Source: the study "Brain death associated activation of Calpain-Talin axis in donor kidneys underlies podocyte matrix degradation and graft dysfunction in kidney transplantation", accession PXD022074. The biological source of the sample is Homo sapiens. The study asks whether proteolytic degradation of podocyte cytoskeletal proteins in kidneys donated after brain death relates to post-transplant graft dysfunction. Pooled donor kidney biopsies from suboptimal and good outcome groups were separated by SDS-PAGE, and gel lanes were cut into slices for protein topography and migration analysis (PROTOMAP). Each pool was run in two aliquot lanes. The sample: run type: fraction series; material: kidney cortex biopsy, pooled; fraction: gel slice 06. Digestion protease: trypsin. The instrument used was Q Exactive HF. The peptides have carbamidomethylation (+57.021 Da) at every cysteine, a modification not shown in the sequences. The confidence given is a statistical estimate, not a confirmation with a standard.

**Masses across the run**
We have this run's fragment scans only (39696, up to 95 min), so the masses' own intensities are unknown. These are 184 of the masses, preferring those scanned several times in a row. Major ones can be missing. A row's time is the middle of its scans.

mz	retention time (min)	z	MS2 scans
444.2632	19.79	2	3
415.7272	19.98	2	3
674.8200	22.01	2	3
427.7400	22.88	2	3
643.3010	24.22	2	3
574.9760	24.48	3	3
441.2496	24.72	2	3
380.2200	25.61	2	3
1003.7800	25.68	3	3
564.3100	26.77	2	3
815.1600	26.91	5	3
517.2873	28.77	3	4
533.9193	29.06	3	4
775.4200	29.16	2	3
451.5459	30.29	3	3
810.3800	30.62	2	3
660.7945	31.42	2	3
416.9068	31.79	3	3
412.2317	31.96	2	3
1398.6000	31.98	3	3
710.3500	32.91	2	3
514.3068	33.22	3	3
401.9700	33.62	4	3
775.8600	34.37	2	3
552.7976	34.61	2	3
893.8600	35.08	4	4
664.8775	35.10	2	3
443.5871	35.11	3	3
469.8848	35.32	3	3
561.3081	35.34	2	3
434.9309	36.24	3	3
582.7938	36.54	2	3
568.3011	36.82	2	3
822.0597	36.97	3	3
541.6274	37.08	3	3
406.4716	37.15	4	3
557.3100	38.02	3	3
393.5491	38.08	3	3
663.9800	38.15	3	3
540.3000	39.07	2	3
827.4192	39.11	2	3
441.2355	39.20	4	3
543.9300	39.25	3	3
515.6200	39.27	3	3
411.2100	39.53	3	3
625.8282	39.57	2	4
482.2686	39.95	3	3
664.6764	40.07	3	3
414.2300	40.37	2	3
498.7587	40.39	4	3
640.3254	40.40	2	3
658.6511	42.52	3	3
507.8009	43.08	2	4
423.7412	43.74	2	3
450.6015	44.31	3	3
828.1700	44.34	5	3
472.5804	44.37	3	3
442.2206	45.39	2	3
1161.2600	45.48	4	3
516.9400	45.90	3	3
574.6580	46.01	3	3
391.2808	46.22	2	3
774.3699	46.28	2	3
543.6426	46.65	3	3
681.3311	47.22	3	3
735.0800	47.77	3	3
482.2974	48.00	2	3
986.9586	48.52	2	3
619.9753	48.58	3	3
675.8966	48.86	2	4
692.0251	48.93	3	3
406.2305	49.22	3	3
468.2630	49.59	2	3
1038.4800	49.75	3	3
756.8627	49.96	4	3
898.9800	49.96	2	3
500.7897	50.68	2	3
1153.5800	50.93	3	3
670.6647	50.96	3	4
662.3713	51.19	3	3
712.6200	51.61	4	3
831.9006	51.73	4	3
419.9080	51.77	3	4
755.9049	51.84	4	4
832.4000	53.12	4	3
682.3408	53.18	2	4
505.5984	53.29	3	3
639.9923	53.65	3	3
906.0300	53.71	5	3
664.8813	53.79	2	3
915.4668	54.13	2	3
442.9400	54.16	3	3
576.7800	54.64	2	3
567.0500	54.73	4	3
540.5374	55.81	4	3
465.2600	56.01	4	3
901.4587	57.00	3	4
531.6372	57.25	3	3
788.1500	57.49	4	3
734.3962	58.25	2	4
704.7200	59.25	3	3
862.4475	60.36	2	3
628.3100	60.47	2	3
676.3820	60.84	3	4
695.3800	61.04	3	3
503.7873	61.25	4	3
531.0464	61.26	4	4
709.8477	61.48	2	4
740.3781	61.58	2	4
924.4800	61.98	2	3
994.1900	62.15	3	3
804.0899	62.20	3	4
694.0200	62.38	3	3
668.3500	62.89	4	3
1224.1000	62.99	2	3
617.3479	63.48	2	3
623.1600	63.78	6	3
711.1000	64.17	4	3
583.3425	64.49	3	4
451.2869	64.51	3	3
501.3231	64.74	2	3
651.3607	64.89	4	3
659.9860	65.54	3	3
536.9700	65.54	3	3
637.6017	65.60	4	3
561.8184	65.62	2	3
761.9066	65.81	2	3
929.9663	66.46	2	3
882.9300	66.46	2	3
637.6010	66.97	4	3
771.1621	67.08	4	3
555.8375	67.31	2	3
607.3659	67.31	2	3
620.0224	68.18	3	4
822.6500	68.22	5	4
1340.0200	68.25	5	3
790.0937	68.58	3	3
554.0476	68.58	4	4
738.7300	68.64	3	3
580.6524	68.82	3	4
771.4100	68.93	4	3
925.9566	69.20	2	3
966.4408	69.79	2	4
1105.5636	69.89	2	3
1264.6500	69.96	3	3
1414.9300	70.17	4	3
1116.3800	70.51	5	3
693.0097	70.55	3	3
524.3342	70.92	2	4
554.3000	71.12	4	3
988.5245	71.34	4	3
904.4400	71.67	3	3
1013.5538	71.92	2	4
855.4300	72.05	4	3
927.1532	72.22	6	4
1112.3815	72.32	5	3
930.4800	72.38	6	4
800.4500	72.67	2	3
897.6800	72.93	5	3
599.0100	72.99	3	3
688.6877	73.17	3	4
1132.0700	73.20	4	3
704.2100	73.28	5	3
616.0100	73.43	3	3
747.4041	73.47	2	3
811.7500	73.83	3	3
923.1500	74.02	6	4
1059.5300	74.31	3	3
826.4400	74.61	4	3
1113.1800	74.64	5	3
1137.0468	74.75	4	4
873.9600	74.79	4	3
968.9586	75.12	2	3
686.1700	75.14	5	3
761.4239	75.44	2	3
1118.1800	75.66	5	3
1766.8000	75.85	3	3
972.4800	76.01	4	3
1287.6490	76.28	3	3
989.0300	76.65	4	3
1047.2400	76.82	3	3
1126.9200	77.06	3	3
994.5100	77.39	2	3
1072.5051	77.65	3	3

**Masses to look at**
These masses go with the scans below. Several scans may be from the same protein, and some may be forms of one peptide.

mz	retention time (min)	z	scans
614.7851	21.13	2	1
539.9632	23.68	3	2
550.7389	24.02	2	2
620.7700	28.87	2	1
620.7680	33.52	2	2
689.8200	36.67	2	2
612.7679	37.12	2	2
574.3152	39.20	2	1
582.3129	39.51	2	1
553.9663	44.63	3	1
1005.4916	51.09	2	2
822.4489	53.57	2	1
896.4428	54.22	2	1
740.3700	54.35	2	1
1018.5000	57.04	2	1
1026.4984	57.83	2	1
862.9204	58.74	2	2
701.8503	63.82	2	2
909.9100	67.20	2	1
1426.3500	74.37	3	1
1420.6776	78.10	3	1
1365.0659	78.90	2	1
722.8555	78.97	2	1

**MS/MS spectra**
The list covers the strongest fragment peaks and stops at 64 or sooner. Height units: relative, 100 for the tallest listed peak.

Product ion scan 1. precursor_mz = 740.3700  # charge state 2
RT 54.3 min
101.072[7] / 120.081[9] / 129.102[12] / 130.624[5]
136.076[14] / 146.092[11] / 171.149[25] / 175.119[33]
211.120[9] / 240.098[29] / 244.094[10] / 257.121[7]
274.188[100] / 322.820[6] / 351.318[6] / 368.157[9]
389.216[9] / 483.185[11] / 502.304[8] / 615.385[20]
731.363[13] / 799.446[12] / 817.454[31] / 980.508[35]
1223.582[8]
Annotated peaks: [(101.072, "a(1)"), (136.076, "Y immonium"), (175.119, "y(1)"), (240.098, "b(2)-NH3"), (244.094, "QD internal"), (257.121, "b(2)"), (274.188, "y(2)"), (368.157, "b(3)-NH3"), (389.216, "y(3)"), (483.185, "b(4)-NH3"), (502.304, "y(4)"), (615.385, "y(5)"), (731.363, "p-H2O++"), (799.446, "y(6)-H2O"), (817.454, "y(6)"), (980.508, "y(7)"), (1223.582, "y(9)")]
Peptide candidates: {"QQQDYW(+15.99)LIDVR": "90%"}
Protein: Aminopeptidase N (ANPEP, P15144)

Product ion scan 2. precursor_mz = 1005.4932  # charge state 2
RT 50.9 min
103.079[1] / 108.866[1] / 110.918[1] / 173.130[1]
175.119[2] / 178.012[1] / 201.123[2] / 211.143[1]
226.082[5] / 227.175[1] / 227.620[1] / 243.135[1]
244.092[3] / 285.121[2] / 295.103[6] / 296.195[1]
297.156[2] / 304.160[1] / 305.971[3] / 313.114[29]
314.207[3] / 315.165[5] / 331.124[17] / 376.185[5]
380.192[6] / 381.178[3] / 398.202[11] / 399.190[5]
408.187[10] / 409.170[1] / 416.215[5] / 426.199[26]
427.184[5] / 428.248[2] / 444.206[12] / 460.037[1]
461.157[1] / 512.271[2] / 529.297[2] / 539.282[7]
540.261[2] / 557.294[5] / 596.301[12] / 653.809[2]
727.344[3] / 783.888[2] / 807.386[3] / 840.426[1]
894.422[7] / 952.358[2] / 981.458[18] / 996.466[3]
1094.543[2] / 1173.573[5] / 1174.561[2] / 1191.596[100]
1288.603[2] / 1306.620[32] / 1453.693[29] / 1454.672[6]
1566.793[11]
Annotated peaks: [(173.130, "SL-CO internal"), (175.119, "y(1)"), (201.123, "SL internal"), (211.143, "PL internal"), (226.082, "b(2)-H2O"), (227.175, "LL internal"), (244.092, "b(2)"), (296.195, "SLL-H2O internal"), (297.156, "NSL-H2O internal"), (304.160, "y(2)"), (313.114, "b(3)-H2O"), (314.207, "SLL internal"), (315.165, "NSL internal"), (331.124, "b(3)"), (376.185, "LFD internal"), (416.215, "a(4)"), (426.199, "b(4)-H2O"), (427.184, "b(4)-NH3"), (428.248, "NSLL internal"), (444.206, "b(4)"), (529.297, "a(5)"), (539.282, "b(5)-H2O"), (540.261, "b(5)-NH3"), (557.294, "b(5)"), (596.301, "y(11)++"), (653.809, "y(12)++"), (727.344, "y(13)++"), (783.888, "y(14)++"), (807.386, "y(7)"), (840.426, "y(15)++"), (894.422, "y(8)"), (981.458, "y(9)"), (1094.543, "y(10)"), (1173.573, "y(11)-H2O"), (1174.561, "y(11)-NH3"), (1191.596, "y(11)"), (1288.603, "y(12)-H2O"), (1306.620, "y(12)"), (1453.693, "y(13)"), (1566.793, "y(14)")]
Peptide candidates: {"ENSLLFDPLSSSSSNKER": "99%"}
Protein: Aminopeptidase N (ANPEP, P15144)

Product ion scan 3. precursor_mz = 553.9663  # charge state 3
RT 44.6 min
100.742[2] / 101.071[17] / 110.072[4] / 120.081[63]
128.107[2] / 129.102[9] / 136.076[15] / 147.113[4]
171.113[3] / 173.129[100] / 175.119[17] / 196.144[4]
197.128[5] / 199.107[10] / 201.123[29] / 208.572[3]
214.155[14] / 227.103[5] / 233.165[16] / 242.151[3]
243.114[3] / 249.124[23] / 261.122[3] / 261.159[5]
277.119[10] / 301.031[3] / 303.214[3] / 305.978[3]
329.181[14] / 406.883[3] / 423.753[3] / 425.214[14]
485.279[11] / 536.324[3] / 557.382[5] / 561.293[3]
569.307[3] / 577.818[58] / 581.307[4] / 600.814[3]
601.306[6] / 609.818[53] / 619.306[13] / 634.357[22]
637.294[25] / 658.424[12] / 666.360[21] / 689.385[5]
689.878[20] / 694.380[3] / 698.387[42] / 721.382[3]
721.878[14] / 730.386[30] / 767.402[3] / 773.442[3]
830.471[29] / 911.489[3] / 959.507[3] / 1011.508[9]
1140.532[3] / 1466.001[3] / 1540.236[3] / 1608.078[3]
Annotated peaks: [(101.071, "Q immonium"), (173.129, "a(2)"), (175.119, "y(1)"), (201.123, "b(2)"), (329.181, "b(3)"), (561.293, "y(9)++"), (577.818, "y(10)-CH4SO++"), (600.814, "y(10)-H2O++"), (601.306, "y(10)-NH3++"), (609.818, "y(10)++"), (634.357, "y(11)-CH4SO++"), (666.360, "y(11)++"), (698.387, "y(12)-CH4SO++"), (721.382, "y(12)-H2O++"), (721.878, "y(12)-NH3++"), (730.386, "y(12)++")]
Peptide candidates: {"SIQLPTTVRDIM(+15.99)NR": "90%"}
Protein: Aminopeptidase N (ANPEP, P15144)

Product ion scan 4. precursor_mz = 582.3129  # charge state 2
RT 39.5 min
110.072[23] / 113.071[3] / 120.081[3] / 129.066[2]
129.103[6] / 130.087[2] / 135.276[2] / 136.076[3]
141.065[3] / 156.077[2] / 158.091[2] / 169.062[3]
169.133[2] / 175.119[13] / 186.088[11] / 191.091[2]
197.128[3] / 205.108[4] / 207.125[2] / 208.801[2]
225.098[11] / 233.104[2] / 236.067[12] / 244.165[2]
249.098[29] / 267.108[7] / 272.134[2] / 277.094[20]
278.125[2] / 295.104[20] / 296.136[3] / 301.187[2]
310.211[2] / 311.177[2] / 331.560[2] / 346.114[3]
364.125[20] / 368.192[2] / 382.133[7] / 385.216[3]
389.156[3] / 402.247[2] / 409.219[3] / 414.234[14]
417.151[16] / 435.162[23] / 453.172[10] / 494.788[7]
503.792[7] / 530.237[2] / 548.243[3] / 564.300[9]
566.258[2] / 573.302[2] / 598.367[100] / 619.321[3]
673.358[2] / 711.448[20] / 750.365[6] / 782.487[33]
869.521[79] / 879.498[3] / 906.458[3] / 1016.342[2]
Annotated peaks: [(110.072, "H immonium"), (158.091, "y(1)-NH3"), (169.133, "PV-CO internal"), (175.119, "y(1)"), (197.128, "PV internal"), (225.098, "HS internal"), (267.108, "a(2)"), (272.134, "y(2)-NH3"), (277.094, "b(2)-H2O"), (278.125, "HSA-H2O internal"), (295.104, "b(2)"), (296.136, "HSA internal"), (310.211, "IPV internal"), (364.125, "b(3)-H2O"), (382.133, "b(3)"), (385.216, "y(3)-NH3"), (402.247, "y(3)"), (409.219, "HSAI internal"), (435.162, "b(4)-H2O"), (453.172, "b(4)"), (494.788, "y(9)-H2O++"), (503.792, "y(9)++"), (548.243, "b(5)-H2O"), (566.258, "b(5)"), (573.302, "p-H2O++"), (598.367, "y(5)"), (711.448, "y(6)"), (782.487, "y(7)"), (869.521, "y(8)")]
Peptide candidates: {"(+42.01)-DHSAIPVINR": "90%"}
Protein: Aminopeptidase N (ANPEP, P15144)

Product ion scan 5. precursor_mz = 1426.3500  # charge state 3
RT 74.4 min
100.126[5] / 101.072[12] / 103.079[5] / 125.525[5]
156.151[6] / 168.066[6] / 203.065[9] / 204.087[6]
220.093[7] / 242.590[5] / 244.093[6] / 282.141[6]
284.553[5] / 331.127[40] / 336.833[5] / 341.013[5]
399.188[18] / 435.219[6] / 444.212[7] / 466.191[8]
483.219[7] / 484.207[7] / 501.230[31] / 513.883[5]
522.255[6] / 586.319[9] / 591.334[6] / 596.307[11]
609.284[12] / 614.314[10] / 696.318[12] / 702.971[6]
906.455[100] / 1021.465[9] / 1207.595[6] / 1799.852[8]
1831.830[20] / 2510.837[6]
Annotated peaks: [(101.072, "Q immonium"), (203.065, "b(2)"), (244.093, "DQ internal"), (331.127, "b(3)"), (435.219, "y(4)"), (444.212, "b(4)"), (483.219, "b(5)-H2O"), (484.207, "b(5)-NH3"), (501.230, "b(5)"), (522.255, "y(5)"), (586.319, "a(6)"), (596.307, "b(6)-H2O"), (609.284, "y(6)"), (614.314, "b(6)"), (696.318, "y(7)"), (906.455, "y(9)"), (1021.465, "y(10)"), (1207.595, "y(22)++"), (1799.852, "y(33)-CH4SO++"), (1831.830, "y(33)++")]
Peptide candidates: {"SDQIGLPDFNAGAM(+15.99)ENWGLVTYRENSLLFDPLSSSSSNK via the M+1 peak": "70%", "SDQIGLP(+15.99)DFNAGAMENWGLVTYRENSLLFDPLSSSSSNK via the M+1 peak": "10%", "none of these": "20%"}
Protein: Aminopeptidase N (ANPEP, P15144)

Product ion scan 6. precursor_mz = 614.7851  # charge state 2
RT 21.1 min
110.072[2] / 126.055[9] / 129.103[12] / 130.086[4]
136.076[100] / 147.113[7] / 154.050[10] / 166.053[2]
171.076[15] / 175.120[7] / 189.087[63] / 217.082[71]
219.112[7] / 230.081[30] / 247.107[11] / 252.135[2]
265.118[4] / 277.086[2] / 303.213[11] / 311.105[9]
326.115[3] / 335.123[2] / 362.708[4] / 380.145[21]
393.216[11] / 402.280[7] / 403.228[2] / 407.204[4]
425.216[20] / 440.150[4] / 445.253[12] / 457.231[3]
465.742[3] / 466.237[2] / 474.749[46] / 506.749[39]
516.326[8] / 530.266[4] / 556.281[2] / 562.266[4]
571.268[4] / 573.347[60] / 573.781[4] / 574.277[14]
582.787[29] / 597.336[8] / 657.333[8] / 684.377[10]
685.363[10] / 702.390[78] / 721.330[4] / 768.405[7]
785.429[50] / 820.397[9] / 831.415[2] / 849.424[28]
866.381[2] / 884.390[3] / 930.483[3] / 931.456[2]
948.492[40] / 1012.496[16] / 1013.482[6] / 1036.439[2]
Annotated peaks: [(129.103, "y(1)-H2O"), (130.086, "y(1)-NH3"), (136.076, "Y immonium"), (147.113, "y(1)"), (189.087, "a(2)"), (217.082, "b(2)"), (277.086, "M(+15.99)E internal"), (303.213, "y(2)"), (311.105, "YM(+15.99) internal"), (380.145, "b(3)"), (393.216, "y(7)-CH4SO++"), (402.280, "y(3)"), (425.216, "y(7)++"), (440.150, "EYM(+15.99) internal"), (474.749, "y(8)-CH4SO++"), (506.749, "y(8)++"), (516.326, "y(4)"), (562.266, "y(9)-H2O++"), (571.268, "y(9)++"), (573.347, "y(5)"), (582.787, "p-CH4SO++"), (684.377, "y(6)-H2O"), (685.363, "y(6)-NH3"), (702.390, "y(6)"), (785.429, "y(7)-CH4SO"), (831.415, "y(7)-H2O"), (849.424, "y(7)"), (948.492, "y(8)-CH4SO"), (1012.496, "y(8)")]
Peptide candidates: {"SEYM(+15.99)EGNVRK": "99%"}
Protein: Aminopeptidase N (ANPEP, P15144)

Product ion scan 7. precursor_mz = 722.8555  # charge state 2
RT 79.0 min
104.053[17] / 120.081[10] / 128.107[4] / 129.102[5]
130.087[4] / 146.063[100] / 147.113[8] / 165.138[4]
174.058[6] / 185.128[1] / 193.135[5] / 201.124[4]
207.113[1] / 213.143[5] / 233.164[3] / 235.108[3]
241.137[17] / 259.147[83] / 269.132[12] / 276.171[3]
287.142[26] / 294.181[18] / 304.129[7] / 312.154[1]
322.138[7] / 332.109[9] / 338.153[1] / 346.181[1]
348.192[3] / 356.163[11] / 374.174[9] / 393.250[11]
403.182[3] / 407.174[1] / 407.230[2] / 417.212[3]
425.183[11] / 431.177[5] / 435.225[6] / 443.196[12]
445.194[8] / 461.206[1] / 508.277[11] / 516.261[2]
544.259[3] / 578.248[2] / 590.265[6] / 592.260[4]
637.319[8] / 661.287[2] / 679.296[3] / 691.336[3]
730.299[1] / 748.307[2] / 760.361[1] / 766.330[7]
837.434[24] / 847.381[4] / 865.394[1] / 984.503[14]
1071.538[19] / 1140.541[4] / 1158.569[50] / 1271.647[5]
Annotated peaks: [(104.053, "M immonium"), (120.081, "F immonium"), (129.102, "y(1)-H2O"), (130.087, "y(1)-NH3"), (146.063, "a(1)"), (147.113, "y(1)"), (174.058, "b(1)"), (201.124, "LS internal"), (207.113, "SF-CO internal"), (235.108, "SF internal"), (259.147, "a(2)"), (269.132, "b(2)-H2O"), (276.171, "y(2)-H2O"), (287.142, "b(2)"), (294.181, "y(2)"), (304.129, "SSF-H2O internal"), (322.138, "SSF internal"), (332.109, "SED internal"), (346.181, "a(3)"), (348.192, "SFL internal"), (356.163, "b(3)-H2O"), (374.174, "b(3)"), (393.250, "y(3)"), (431.177, "SEDV internal"), (435.225, "LSSF internal"), (443.196, "b(4)-H2O"), (445.194, "LSED internal"), (461.206, "b(4)"), (508.277, "y(4)"), (590.265, "b(5)-H2O"), (637.319, "y(5)"), (837.434, "y(7)"), (984.503, "y(8)"), (1071.538, "y(9)"), (1158.569, "y(10)"), (1271.647, "y(11)")]
Peptide candidates: {"(+42.01)-MLSSFLSEDVFK": "80%", "none of these": "20%"}
Protein: Aminopeptidase N (ANPEP, P15144), if the peptide is right

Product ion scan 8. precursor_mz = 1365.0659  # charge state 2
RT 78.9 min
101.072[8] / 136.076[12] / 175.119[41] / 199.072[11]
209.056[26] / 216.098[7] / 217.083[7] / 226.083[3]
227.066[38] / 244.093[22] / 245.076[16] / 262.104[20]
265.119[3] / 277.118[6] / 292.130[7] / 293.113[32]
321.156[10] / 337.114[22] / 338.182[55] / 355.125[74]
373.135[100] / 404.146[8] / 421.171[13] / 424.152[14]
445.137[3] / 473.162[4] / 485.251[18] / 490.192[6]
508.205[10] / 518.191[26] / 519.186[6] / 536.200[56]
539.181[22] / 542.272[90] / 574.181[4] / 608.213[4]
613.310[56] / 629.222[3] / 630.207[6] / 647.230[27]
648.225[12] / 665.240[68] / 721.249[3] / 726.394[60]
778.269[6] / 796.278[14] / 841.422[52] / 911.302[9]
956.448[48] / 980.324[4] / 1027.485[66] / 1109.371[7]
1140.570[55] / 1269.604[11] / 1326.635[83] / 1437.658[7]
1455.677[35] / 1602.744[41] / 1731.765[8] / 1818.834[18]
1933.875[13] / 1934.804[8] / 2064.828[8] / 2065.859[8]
Annotated peaks: [(101.072, "Q immonium"), (136.076, "Y immonium"), (175.119, "y(1)"), (216.098, "SQ internal"), (217.083, "a(2)"), (227.066, "b(2)-H2O"), (245.076, "b(2)"), (265.119, "YE-CO internal"), (277.118, "EF internal"), (292.130, "QY internal"), (293.113, "YE internal"), (321.156, "y(2)-NH3"), (338.182, "y(2)"), (355.125, "b(3)-H2O"), (373.135, "b(3)"), (421.171, "QYE internal"), (424.152, "YEM internal"), (485.251, "y(3)"), (508.205, "a(4)"), (518.191, "b(4)-H2O"), (536.200, "b(4)"), (539.181, "YEMD internal"), (542.272, "y(4)"), (613.310, "y(5)"), (647.230, "b(5)-H2O"), (665.240, "b(5)"), (726.394, "y(6)"), (778.269, "b(6)-H2O"), (796.278, "b(6)"), (841.422, "y(7)"), (911.302, "b(7)"), (956.448, "y(8)"), (980.324, "b(8)-H2O"), (1027.485, "y(9)"), (1109.371, "b(9)-H2O"), (1140.570, "y(10)"), (1269.604, "y(11)"), (1326.635, "y(12)"), (1437.658, "y(13)-H2O"), (1455.677, "y(13)"), (1602.744, "y(14)"), (1818.834, "y(16)")]
Peptide candidates: {"(+42.01)-DSQYEMDSEFEGELADDLAGFYR": "90%"}
Protein: Aminopeptidase N (ANPEP, P15144)

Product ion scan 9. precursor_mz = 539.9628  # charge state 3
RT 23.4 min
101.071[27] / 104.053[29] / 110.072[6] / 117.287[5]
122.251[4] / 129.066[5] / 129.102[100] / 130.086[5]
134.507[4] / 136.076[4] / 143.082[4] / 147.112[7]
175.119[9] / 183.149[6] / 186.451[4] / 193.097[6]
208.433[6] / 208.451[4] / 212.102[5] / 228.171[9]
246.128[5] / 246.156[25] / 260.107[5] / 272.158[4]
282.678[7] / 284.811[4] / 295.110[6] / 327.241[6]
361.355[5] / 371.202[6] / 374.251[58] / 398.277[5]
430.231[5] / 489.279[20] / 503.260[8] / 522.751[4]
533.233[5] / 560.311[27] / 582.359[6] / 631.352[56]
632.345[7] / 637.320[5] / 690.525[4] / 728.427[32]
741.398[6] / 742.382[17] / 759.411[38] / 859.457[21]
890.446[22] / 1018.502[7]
Annotated peaks: [(101.071, "Q immonium"), (104.053, "M immonium"), (129.102, "y(1)-H2O"), (130.086, "y(1)-NH3"), (143.082, "AA internal"), (147.112, "y(1)"), (228.171, "b(2)"), (260.107, "QM internal"), (272.158, "VAT internal"), (327.241, "b(3)"), (371.202, "y(7)-H2O++"), (374.251, "y(3)"), (398.277, "b(4)"), (430.231, "b(8)++"), (489.279, "y(4)"), (560.311, "y(5)"), (582.359, "b(6)-H2O"), (631.352, "y(6)"), (637.320, "y(12)-H2O++"), (728.427, "b(7)"), (741.398, "y(7)-H2O"), (742.382, "y(7)-NH3"), (759.411, "y(7)"), (859.457, "b(8)"), (890.446, "y(8)"), (1018.502, "y(9)")]
Peptide candidates: {"KVVATTQMQAADARK": "99%"}
Protein: Aminopeptidase N (ANPEP, P15144)

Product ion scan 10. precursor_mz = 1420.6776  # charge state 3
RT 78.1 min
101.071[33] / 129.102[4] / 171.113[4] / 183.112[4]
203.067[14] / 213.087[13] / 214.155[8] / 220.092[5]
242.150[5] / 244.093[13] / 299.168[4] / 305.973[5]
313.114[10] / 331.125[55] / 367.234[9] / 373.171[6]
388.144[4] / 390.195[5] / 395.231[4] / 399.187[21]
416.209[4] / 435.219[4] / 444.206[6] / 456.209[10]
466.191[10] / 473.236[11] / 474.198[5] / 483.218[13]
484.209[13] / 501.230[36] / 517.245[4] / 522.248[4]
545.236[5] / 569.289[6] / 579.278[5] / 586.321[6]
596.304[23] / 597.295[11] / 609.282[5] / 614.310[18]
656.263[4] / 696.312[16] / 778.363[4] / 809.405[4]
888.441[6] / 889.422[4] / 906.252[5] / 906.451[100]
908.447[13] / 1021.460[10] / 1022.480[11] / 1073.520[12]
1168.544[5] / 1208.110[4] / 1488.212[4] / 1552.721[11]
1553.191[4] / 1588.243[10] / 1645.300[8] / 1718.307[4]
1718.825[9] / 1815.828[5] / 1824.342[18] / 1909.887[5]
Annotated peaks: [(101.071, "Q immonium"), (129.102, "y(1)-H2O"), (171.113, "IG internal"), (203.067, "b(2)"), (213.087, "PD internal"), (214.155, "QI-CO internal"), (242.150, "QI internal"), (244.093, "DQ internal"), (299.168, "QIG internal"), (313.114, "b(3)-H2O"), (331.125, "b(3)"), (435.219, "y(4)"), (444.206, "b(4)"), (473.236, "a(5)"), (474.198, "PDFN internal"), (483.218, "b(5)-H2O"), (484.209, "b(5)-NH3"), (501.230, "b(5)"), (522.248, "y(5)"), (545.236, "PDFNA internal"), (586.321, "a(6)"), (596.304, "b(6)-H2O"), (597.295, "b(6)-NH3"), (609.282, "y(6)"), (614.310, "b(6)"), (696.312, "y(7)"), (809.405, "y(8)"), (888.441, "y(9)-H2O"), (889.422, "y(9)-NH3"), (906.451, "y(9)"), (1168.544, "y(11)")]
Peptide candidates: {"SDQIGLPDFNAGAMENWGLVTYRENSLLFDPLSSSSSNK": "90%"}
Protein: Aminopeptidase N (ANPEP, P15144)

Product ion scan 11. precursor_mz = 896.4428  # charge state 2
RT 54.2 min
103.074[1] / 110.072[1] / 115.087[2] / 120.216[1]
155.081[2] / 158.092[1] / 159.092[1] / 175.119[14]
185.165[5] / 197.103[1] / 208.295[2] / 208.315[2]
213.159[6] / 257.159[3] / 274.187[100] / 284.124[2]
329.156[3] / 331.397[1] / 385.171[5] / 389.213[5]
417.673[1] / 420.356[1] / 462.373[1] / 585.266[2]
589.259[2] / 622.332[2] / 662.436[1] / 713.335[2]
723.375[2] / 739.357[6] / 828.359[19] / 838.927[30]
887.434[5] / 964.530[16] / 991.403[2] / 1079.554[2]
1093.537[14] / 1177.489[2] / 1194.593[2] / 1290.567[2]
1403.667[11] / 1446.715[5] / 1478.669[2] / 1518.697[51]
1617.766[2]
Compared with scan 1, this peptide measures about 312.15 Da heavier. Shared peaks include that scan's y(1), y(2) and y(3).
Annotated peaks: [(158.092, "y(1)-NH3"), (159.092, "W immonium"), (175.119, "y(1)"), (257.159, "y(2)-NH3"), (274.187, "y(2)"), (329.156, "b(3)"), (389.213, "y(3)"), (585.266, "b(5)"), (589.259, "b(9)++"), (713.335, "b(6)"), (723.375, "y(11)-H2O++"), (828.359, "b(7)"), (838.927, "y(13)++"), (887.434, "p-H2O++"), (964.530, "y(7)"), (991.403, "b(8)"), (1079.554, "y(8)"), (1177.489, "b(9)"), (1290.567, "b(10)"), (1403.667, "b(11)"), (1446.715, "y(11)-NH3"), (1518.697, "b(12)"), (1617.766, "b(13)")]
Peptide candidates: {"DGRQQQDYWLIDVR": "99%"}
Protein: Aminopeptidase N (ANPEP, P15144)

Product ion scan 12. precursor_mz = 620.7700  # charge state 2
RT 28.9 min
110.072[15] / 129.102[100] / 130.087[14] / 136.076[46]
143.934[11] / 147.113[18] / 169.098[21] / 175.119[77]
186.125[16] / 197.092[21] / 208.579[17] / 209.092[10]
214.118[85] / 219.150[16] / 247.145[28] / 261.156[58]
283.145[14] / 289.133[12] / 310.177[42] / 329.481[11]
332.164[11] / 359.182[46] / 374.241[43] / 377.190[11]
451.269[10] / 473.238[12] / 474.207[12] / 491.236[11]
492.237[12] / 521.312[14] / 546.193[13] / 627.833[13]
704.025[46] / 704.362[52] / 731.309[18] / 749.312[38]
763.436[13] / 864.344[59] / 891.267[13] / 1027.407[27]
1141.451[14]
Annotated peaks: [(136.076, "Y immonium"), (175.119, "y(1)"), (186.125, "a(2)"), (197.092, "b(2)-NH3"), (214.118, "b(2)"), (359.182, "y(2)-H2O"), (377.190, "y(2)"), (474.207, "b(4)-H2O"), (491.236, "y(3)"), (731.309, "y(5)-H2O"), (749.312, "y(5)"), (864.344, "b(7)"), (1027.407, "y(7)"), (1141.451, "y(8)")]
Peptide candidates: {"VNYDEENW(+15.99)R": "90%"}
Protein: Aminopeptidase N (ANPEP, P15144)

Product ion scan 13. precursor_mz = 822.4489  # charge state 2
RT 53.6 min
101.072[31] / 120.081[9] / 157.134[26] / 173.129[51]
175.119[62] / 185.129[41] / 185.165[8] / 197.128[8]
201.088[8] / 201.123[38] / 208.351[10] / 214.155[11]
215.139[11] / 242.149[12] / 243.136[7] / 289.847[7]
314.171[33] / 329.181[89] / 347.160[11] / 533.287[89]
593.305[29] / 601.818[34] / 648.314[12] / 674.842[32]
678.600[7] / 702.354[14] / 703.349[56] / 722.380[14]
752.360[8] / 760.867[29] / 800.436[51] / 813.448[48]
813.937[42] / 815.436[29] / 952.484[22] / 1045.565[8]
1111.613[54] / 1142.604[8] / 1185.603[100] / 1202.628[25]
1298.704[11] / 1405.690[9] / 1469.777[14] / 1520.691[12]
Compared with scan 3, the neutral mass is about 15.99 Da lighter. The peaks in common include that scan's b(2), b(3) and y(1). Moved by the same mass, divided by the ion's charge: that scan's y(10)++ to 601.818.
Annotated peaks: [(101.072, "Q immonium"), (173.129, "a(2)"), (175.119, "y(1)"), (201.123, "b(2)"), (214.155, "IQ-CO internal"), (242.149, "IQ internal"), (329.181, "b(3)"), (533.287, "y(4)"), (593.305, "y(10)-NH3++"), (601.818, "y(10)++"), (648.314, "y(5)"), (813.448, "p-H2O++"), (813.937, "p-NH3++"), (1111.613, "b(10)"), (1185.603, "y(10)-NH3"), (1202.628, "y(10)"), (1469.777, "b(13)")]
Peptide candidates: {"SIQLPTTVRDIMNR": "90%"}
Protein: Aminopeptidase N (ANPEP, P15144)

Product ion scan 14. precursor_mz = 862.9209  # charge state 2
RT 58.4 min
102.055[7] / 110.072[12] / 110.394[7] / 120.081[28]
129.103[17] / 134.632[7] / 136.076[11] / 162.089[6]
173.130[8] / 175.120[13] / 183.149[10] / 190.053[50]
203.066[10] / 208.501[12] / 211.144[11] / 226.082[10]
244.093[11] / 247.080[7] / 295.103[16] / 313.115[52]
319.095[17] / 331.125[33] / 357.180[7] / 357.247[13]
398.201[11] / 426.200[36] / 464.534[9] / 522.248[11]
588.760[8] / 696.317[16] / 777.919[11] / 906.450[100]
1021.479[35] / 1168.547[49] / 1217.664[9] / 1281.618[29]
Compared with scan 2, this peptide measures about 285.14 Da lighter. Shared peaks include scan 2's b(2) and b(3). Moved by the same mass: scan 2's y(7) to 522.248 (y(5) here), y(9) to 696.317 (y(7) here), y(11) to 906.450 (y(9) here), y(12) to 1021.479 (y(10) here), y(13) to 1168.547 (y(11) here).
Annotated peaks: [(102.055, "a(1)"), (120.081, "F immonium"), (129.103, "y(1)-H2O"), (183.149, "PL-CO internal"), (211.144, "PL internal"), (226.082, "b(2)-H2O"), (244.093, "b(2)"), (313.115, "b(3)-H2O"), (331.125, "b(3)"), (426.200, "b(4)-H2O"), (522.248, "y(5)"), (696.317, "y(7)"), (906.450, "y(9)"), (1021.479, "y(10)"), (1168.547, "y(11)"), (1281.618, "y(12)")]
Peptide candidates: {"ENSLLFDPLSSSSSNK": "99%"}
Protein: Aminopeptidase N (ANPEP, P15144)

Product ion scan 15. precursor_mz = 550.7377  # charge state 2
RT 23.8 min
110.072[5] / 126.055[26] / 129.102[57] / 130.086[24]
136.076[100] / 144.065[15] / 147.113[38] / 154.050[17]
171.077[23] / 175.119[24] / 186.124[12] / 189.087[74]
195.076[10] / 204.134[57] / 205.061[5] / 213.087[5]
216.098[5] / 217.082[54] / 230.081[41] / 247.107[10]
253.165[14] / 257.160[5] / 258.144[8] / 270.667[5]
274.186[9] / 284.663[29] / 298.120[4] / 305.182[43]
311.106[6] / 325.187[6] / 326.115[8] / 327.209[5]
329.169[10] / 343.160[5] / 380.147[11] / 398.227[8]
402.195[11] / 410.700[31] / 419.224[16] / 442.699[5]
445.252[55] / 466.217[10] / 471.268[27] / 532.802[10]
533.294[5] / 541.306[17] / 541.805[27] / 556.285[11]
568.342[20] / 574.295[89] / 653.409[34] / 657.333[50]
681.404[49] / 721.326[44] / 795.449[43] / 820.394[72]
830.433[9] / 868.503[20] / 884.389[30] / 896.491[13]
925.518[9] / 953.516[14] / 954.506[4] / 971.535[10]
Compared with scan 6, the neutral mass is about 128.09 Da lighter. Shared peaks include that scan's b(2) and b(3). Shifted by that mass: scan 6's y(2) to 175.119 (y(1) here), y(3) to 274.186 (y(2) here), y(5) to 445.252 (y(4) here), y(6) to 574.295 (y(5) here), y(7) to 721.326 (y(6) here).
Annotated peaks: [(136.076, "Y immonium"), (175.119, "y(1)"), (189.087, "a(2)"), (217.082, "b(2)"), (257.160, "y(2)-NH3"), (274.186, "y(2)"), (380.147, "b(3)"), (410.700, "y(7)-CH4SO++"), (442.699, "y(7)++"), (445.252, "y(4)"), (556.285, "y(5)-H2O"), (574.295, "y(5)"), (657.333, "y(6)-CH4SO"), (721.326, "y(6)"), (820.394, "y(7)-CH4SO"), (884.389, "y(7)")]
Peptide candidates: {"SEYM(+15.99)EGNVR": "99%"}
Protein: Aminopeptidase N (ANPEP, P15144)
Likely also present: LRGGSPLNTGK (2+), giving y(1) 147.113, y(2) 204.134, y(3) 305.182, y(4) 419.224, b(5) 471.268, b(7) 681.404, b(8) 795.449, y(9) 830.433, b(9) 896.491, b(10) 953.516

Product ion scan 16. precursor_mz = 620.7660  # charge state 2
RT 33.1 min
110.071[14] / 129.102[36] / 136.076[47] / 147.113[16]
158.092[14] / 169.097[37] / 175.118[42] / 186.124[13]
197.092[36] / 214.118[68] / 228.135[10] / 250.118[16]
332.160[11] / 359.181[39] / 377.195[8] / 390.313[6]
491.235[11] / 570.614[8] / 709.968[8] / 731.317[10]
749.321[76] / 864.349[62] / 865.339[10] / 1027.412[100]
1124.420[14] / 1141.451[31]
The same precursor as scan 12, but 4 min later. Shared peaks include that scan's b(2), y(1), y(2), y(3), y(5), y(7) and y(8).
Annotated peaks: [(136.076, "Y immonium"), (158.092, "y(1)-NH3"), (175.118, "y(1)"), (186.124, "a(2)"), (197.092, "b(2)-NH3"), (214.118, "b(2)"), (359.181, "y(2)-H2O"), (377.195, "y(2)"), (491.235, "y(3)"), (731.317, "y(5)-H2O"), (749.321, "y(5)"), (1027.412, "y(7)"), (1124.420, "y(8)-NH3"), (1141.451, "y(8)")]
Peptide candidates: {"VNYDEENW(+15.99)R": "90%"}
Protein: Aminopeptidase N (ANPEP, P15144)

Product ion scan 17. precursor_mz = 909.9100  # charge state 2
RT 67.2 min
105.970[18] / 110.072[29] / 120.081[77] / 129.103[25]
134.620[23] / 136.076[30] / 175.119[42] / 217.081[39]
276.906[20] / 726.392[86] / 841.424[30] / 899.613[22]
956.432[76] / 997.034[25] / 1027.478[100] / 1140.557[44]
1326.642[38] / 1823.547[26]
Against scan 8, the neutral mass is about 910.31 Da lighter. Shared peaks include that scan's y(1), y(6), y(7), y(8), y(9), y(10) and y(12).
Annotated peaks: [(120.081, "F immonium"), (136.076, "Y immonium"), (175.119, "y(1)"), (217.081, "b(2)"), (726.392, "y(6)"), (841.424, "y(7)"), (956.432, "y(8)"), (1027.478, "y(9)"), (1140.557, "y(10)"), (1326.642, "y(12)")]
Peptide candidates: {"SEFEGELADDLAGFYR": "99%"}
Protein: Aminopeptidase N (ANPEP, P15144)

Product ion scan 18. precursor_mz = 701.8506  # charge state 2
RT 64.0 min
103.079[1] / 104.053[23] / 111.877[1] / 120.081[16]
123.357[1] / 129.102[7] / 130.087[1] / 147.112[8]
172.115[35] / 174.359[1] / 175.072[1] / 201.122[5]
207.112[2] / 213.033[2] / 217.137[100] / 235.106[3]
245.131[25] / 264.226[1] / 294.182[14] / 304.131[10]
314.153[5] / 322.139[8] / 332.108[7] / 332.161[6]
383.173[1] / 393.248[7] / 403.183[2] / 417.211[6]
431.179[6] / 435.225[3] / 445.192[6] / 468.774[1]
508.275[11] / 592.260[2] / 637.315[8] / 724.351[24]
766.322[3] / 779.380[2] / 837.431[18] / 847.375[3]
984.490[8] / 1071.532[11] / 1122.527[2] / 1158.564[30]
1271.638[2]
Annotated peaks: [(104.053, "M immonium"), (120.081, "F immonium"), (129.102, "y(1)-H2O"), (130.087, "y(1)-NH3"), (147.112, "y(1)"), (175.072, "SS internal"), (201.122, "LS internal"), (207.112, "SF-CO internal"), (217.137, "a(2)"), (235.106, "SF internal"), (245.131, "b(2)"), (294.182, "y(2)"), (314.153, "b(3)-H2O"), (322.139, "SSF internal"), (332.108, "SED internal"), (332.161, "b(3)"), (393.248, "y(3)"), (431.179, "SEDV internal"), (435.225, "LSSF internal"), (445.192, "LSED internal"), (508.275, "y(4)"), (637.315, "y(5)"), (724.351, "y(6)"), (837.431, "y(7)"), (984.490, "y(8)"), (1071.532, "y(9)"), (1158.564, "y(10)"), (1271.638, "y(11)")]
Peptide candidates: {"MLSSFLSEDVFK": "99%"}
Protein: Aminopeptidase N (ANPEP, P15144)

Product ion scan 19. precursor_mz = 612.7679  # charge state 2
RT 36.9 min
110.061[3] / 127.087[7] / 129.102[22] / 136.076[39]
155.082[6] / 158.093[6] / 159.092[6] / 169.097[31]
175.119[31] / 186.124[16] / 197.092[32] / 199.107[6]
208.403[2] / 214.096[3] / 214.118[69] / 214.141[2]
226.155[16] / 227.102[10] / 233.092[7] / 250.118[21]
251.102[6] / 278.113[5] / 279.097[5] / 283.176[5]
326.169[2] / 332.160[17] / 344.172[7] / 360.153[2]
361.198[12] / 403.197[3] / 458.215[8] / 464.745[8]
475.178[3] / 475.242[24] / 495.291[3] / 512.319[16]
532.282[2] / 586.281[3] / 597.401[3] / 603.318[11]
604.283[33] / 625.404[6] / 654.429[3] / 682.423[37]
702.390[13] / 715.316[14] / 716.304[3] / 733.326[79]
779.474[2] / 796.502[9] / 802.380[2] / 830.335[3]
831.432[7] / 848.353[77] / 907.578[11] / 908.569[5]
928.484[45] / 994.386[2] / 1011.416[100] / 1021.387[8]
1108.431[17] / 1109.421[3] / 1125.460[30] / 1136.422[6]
Relative to scan 16, this peptide measures about 16.00 Da lighter. Shared peaks include scan 16's b(2) and y(1). Shifted by that mass: that scan's y(2) to 361.198, y(3) to 475.242, y(5) to 733.326, y(7) to 1011.416, y(8) to 1125.460.
Annotated peaks: [(136.076, "Y immonium"), (158.093, "y(1)-NH3"), (159.092, "W immonium"), (175.119, "y(1)"), (186.124, "a(2)"), (197.092, "b(2)-NH3"), (214.118, "b(2)"), (250.118, "NY-CO internal"), (251.102, "YD-CO internal"), (278.113, "NY internal"), (279.097, "YD internal"), (344.172, "y(2)-NH3"), (360.153, "b(3)-NH3"), (361.198, "y(2)"), (458.215, "y(3)-NH3"), (475.178, "b(4)-NH3"), (475.242, "y(3)"), (604.283, "y(4)"), (715.316, "y(5)-H2O"), (716.304, "y(5)-NH3"), (733.326, "y(5)"), (830.335, "y(6)-H2O"), (848.353, "y(6)"), (994.386, "y(7)-NH3"), (1011.416, "y(7)"), (1108.431, "y(8)-NH3"), (1125.460, "y(8)")]
Peptide candidates: {"VNYDEENWR": "99%"}
Protein: Aminopeptidase N (ANPEP, P15144)

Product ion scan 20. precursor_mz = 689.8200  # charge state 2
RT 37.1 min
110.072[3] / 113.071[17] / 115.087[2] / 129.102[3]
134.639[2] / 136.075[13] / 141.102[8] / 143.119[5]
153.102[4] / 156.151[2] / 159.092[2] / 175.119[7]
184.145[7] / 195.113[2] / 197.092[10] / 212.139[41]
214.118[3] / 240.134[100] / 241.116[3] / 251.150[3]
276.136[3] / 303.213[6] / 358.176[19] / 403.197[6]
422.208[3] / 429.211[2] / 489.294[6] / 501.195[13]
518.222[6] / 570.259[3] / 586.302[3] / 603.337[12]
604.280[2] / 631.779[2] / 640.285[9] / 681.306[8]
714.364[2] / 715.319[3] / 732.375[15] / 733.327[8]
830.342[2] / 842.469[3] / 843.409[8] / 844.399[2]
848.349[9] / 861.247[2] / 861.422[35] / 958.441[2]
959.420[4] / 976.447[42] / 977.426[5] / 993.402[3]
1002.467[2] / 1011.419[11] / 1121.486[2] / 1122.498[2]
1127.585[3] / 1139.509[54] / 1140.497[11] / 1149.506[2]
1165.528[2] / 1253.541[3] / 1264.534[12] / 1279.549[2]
Annotated peaks: [(129.102, "y(1)-H2O"), (136.075, "Y immonium"), (159.092, "W immonium"), (212.139, "a(2)"), (240.134, "b(2)"), (303.213, "y(2)"), (358.176, "y(5)-NH3++"), (403.197, "b(3)"), (422.208, "y(6)-H2O++"), (489.294, "y(3)"), (501.195, "b(4)-NH3"), (518.222, "b(4)"), (570.259, "y(8)++"), (586.302, "y(4)-NH3"), (603.337, "y(4)"), (681.306, "p-NH3++"), (714.364, "y(5)-H2O"), (732.375, "y(5)"), (843.409, "y(6)-H2O"), (844.399, "y(6)-NH3"), (861.422, "y(6)"), (958.441, "y(7)-H2O"), (959.420, "y(7)-NH3"), (976.447, "y(7)"), (1121.486, "y(8)-H2O"), (1122.498, "y(8)-NH3"), (1139.509, "y(8)"), (1253.541, "y(9)")]
Peptide candidates: {"(+26.02)-VNYDEENWRK": "45%", "none of these": "55%"}
Protein: Aminopeptidase N (ANPEP, P15144), if the peptide is right

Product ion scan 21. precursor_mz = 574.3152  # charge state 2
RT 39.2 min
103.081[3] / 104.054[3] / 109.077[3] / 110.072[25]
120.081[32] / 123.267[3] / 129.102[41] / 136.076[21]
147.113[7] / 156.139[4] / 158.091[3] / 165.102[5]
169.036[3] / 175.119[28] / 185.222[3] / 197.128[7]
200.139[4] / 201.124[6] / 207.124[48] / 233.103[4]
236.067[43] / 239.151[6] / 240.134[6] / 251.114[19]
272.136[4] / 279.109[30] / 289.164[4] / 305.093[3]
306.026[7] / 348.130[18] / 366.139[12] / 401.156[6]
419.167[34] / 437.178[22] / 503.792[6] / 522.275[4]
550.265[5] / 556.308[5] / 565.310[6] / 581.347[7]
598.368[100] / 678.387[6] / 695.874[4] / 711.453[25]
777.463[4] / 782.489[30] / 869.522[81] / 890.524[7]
Compared with scan 4, the neutral mass is about 16.00 Da lighter. Shared peaks include that scan's y(1), y(5), y(6), y(7), y(8) and y(9)++. Shifted by that mass: scan 4's b(2) to 279.109, b(3) to 366.139, b(4) to 437.178, b(5) to 550.265.
Annotated peaks: [(110.072, "H immonium"), (158.091, "y(1)-NH3"), (175.119, "y(1)"), (197.128, "PV internal"), (251.114, "a(2)"), (272.136, "y(2)-NH3"), (279.109, "b(2)"), (289.164, "y(2)"), (348.130, "b(3)-H2O"), (366.139, "b(3)"), (419.167, "b(4)-H2O"), (437.178, "b(4)"), (503.792, "y(9)++"), (550.265, "b(5)"), (565.310, "p-H2O++"), (581.347, "y(5)-NH3"), (598.368, "y(5)"), (711.453, "y(6)"), (782.489, "y(7)"), (869.522, "y(8)")]
Peptide candidates: {"(+26.02)-DHSAIPVINR": "90%"}
Protein: Aminopeptidase N (ANPEP, P15144)

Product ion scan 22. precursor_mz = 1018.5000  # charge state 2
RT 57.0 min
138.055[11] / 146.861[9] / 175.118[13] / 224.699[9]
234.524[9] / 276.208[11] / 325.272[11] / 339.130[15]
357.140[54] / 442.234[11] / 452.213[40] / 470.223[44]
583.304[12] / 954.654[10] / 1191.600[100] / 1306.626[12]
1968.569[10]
Annotated peaks: [(175.118, "y(1)"), (339.130, "b(3)-H2O"), (357.140, "b(3)"), (452.213, "b(4)-H2O"), (470.223, "b(4)"), (583.304, "b(5)"), (1191.600, "y(11)"), (1306.626, "y(12)")]
Peptide candidates: {"(+26.02)-ENSLLFDPLSSSSSNKER": "40%", "none of these": "60%"}
Protein: Aminopeptidase N (ANPEP, P15144), if the peptide is right

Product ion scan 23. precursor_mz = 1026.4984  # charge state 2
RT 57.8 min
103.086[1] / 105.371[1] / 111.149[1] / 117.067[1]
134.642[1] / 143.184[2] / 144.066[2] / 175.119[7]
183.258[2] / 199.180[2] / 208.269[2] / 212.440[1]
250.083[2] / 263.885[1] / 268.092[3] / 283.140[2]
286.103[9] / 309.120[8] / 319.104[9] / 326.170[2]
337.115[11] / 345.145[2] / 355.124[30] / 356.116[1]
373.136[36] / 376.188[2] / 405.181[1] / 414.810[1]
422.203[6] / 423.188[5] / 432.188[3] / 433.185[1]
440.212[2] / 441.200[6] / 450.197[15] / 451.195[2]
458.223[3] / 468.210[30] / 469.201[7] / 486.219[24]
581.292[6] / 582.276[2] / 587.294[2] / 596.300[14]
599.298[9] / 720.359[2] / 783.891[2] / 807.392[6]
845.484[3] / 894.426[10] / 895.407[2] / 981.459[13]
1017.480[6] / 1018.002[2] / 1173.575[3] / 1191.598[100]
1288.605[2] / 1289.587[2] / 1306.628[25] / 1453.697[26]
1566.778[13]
Compared with scan 2, the neutral mass is about 42.01 Da heavier. Recurring here: that scan's y(8), y(9), y(11), y(11)++, y(12), y(13), y(14) and y(14)++. Shifted by that mass: that scan's b(2) to 286.103, b(3) to 373.136, b(4) to 486.219, b(5) to 599.298.
Annotated peaks: [(144.066, "a(1)"), (175.119, "y(1)"), (268.092, "b(2)-H2O"), (286.103, "b(2)"), (326.170, "DPL internal"), (345.145, "a(3)"), (355.124, "b(3)-H2O"), (373.136, "b(3)"), (376.188, "LFD internal"), (458.223, "a(4)"), (468.210, "b(4)-H2O"), (486.219, "b(4)"), (581.292, "b(5)-H2O"), (582.276, "b(5)-NH3"), (587.294, "y(11)-H2O++"), (596.300, "y(11)++"), (599.298, "b(5)"), (720.359, "y(6)"), (783.891, "y(14)++"), (807.392, "y(7)"), (894.426, "y(8)"), (981.459, "y(9)"), (1017.480, "p-H2O++"), (1173.575, "y(11)-H2O"), (1191.598, "y(11)"), (1288.605, "y(12)-H2O"), (1289.587, "y(12)-NH3"), (1306.628, "y(12)"), (1453.697, "y(13)"), (1566.778, "y(14)")]
Peptide candidates: {"(+42.01)-ENSLLFDPLSSSSSNKER": "85%", "none of these": "15%"}
Protein: Aminopeptidase N (ANPEP, P15144)

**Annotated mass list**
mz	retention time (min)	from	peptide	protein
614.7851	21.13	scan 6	SEYM(+15.99)EGNVRK	ANPEP
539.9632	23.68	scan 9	KVVATTQMQAADARK	ANPEP
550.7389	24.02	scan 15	SEYM(+15.99)EGNVR	ANPEP
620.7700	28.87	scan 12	VNYDEENW(+15.99)R	ANPEP
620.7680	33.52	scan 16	VNYDEENW(+15.99)R	ANPEP
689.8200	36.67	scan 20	(+26.02)-VNYDEENWRK (only a guess)	ANPEP, if the peptide is right
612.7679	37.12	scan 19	VNYDEENWR	ANPEP
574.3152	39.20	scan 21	(+26.02)-DHSAIPVINR	ANPEP
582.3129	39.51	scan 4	(+42.01)-DHSAIPVINR	ANPEP
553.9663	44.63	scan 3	SIQLPTTVRDIM(+15.99)NR	ANPEP
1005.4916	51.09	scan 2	ENSLLFDPLSSSSSNKER	ANPEP
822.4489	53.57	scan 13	SIQLPTTVRDIMNR	ANPEP
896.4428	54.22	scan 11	DGRQQQDYWLIDVR	ANPEP
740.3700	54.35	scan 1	QQQDYW(+15.99)LIDVR	ANPEP
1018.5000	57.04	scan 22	(+26.02)-ENSLLFDPLSSSSSNKER (only a guess)	ANPEP, if the peptide is right
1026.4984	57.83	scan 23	(+42.01)-ENSLLFDPLSSSSSNKER	ANPEP
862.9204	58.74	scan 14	ENSLLFDPLSSSSSNK	ANPEP
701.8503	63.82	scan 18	MLSSFLSEDVFK	ANPEP
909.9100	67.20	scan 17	SEFEGELADDLAGFYR	ANPEP
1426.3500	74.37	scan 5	SDQIGLPDFNAGAM(+15.99)ENWGLVTYRENSLLFDPLSSSSSNK via the M+1 peak (site uncertain)	ANPEP
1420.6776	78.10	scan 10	SDQIGLPDFNAGAMENWGLVTYRENSLLFDPLSSSSSNK	ANPEP
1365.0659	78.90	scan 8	(+42.01)-DSQYEMDSEFEGELADDLAGFYR	ANPEP
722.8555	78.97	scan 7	(+42.01)-MLSSFLSEDVFK (uncertain)	ANPEP, if the peptide is right

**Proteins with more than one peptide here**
- Scans 1, 2, 3, 4, 5, 6, 8, 9, 10, 11, 12, 13, 14, 15, 16, 17, 18, 19, 21 and 23: 14 peptides of Aminopeptidase N (ANPEP, P15144). These scans cover residues 173-219, 341-381, 486-497, 529-542, 593-606, 632-640 and 649-658 of its 967 residues. Scans 7, 20 and 22 may belong here too.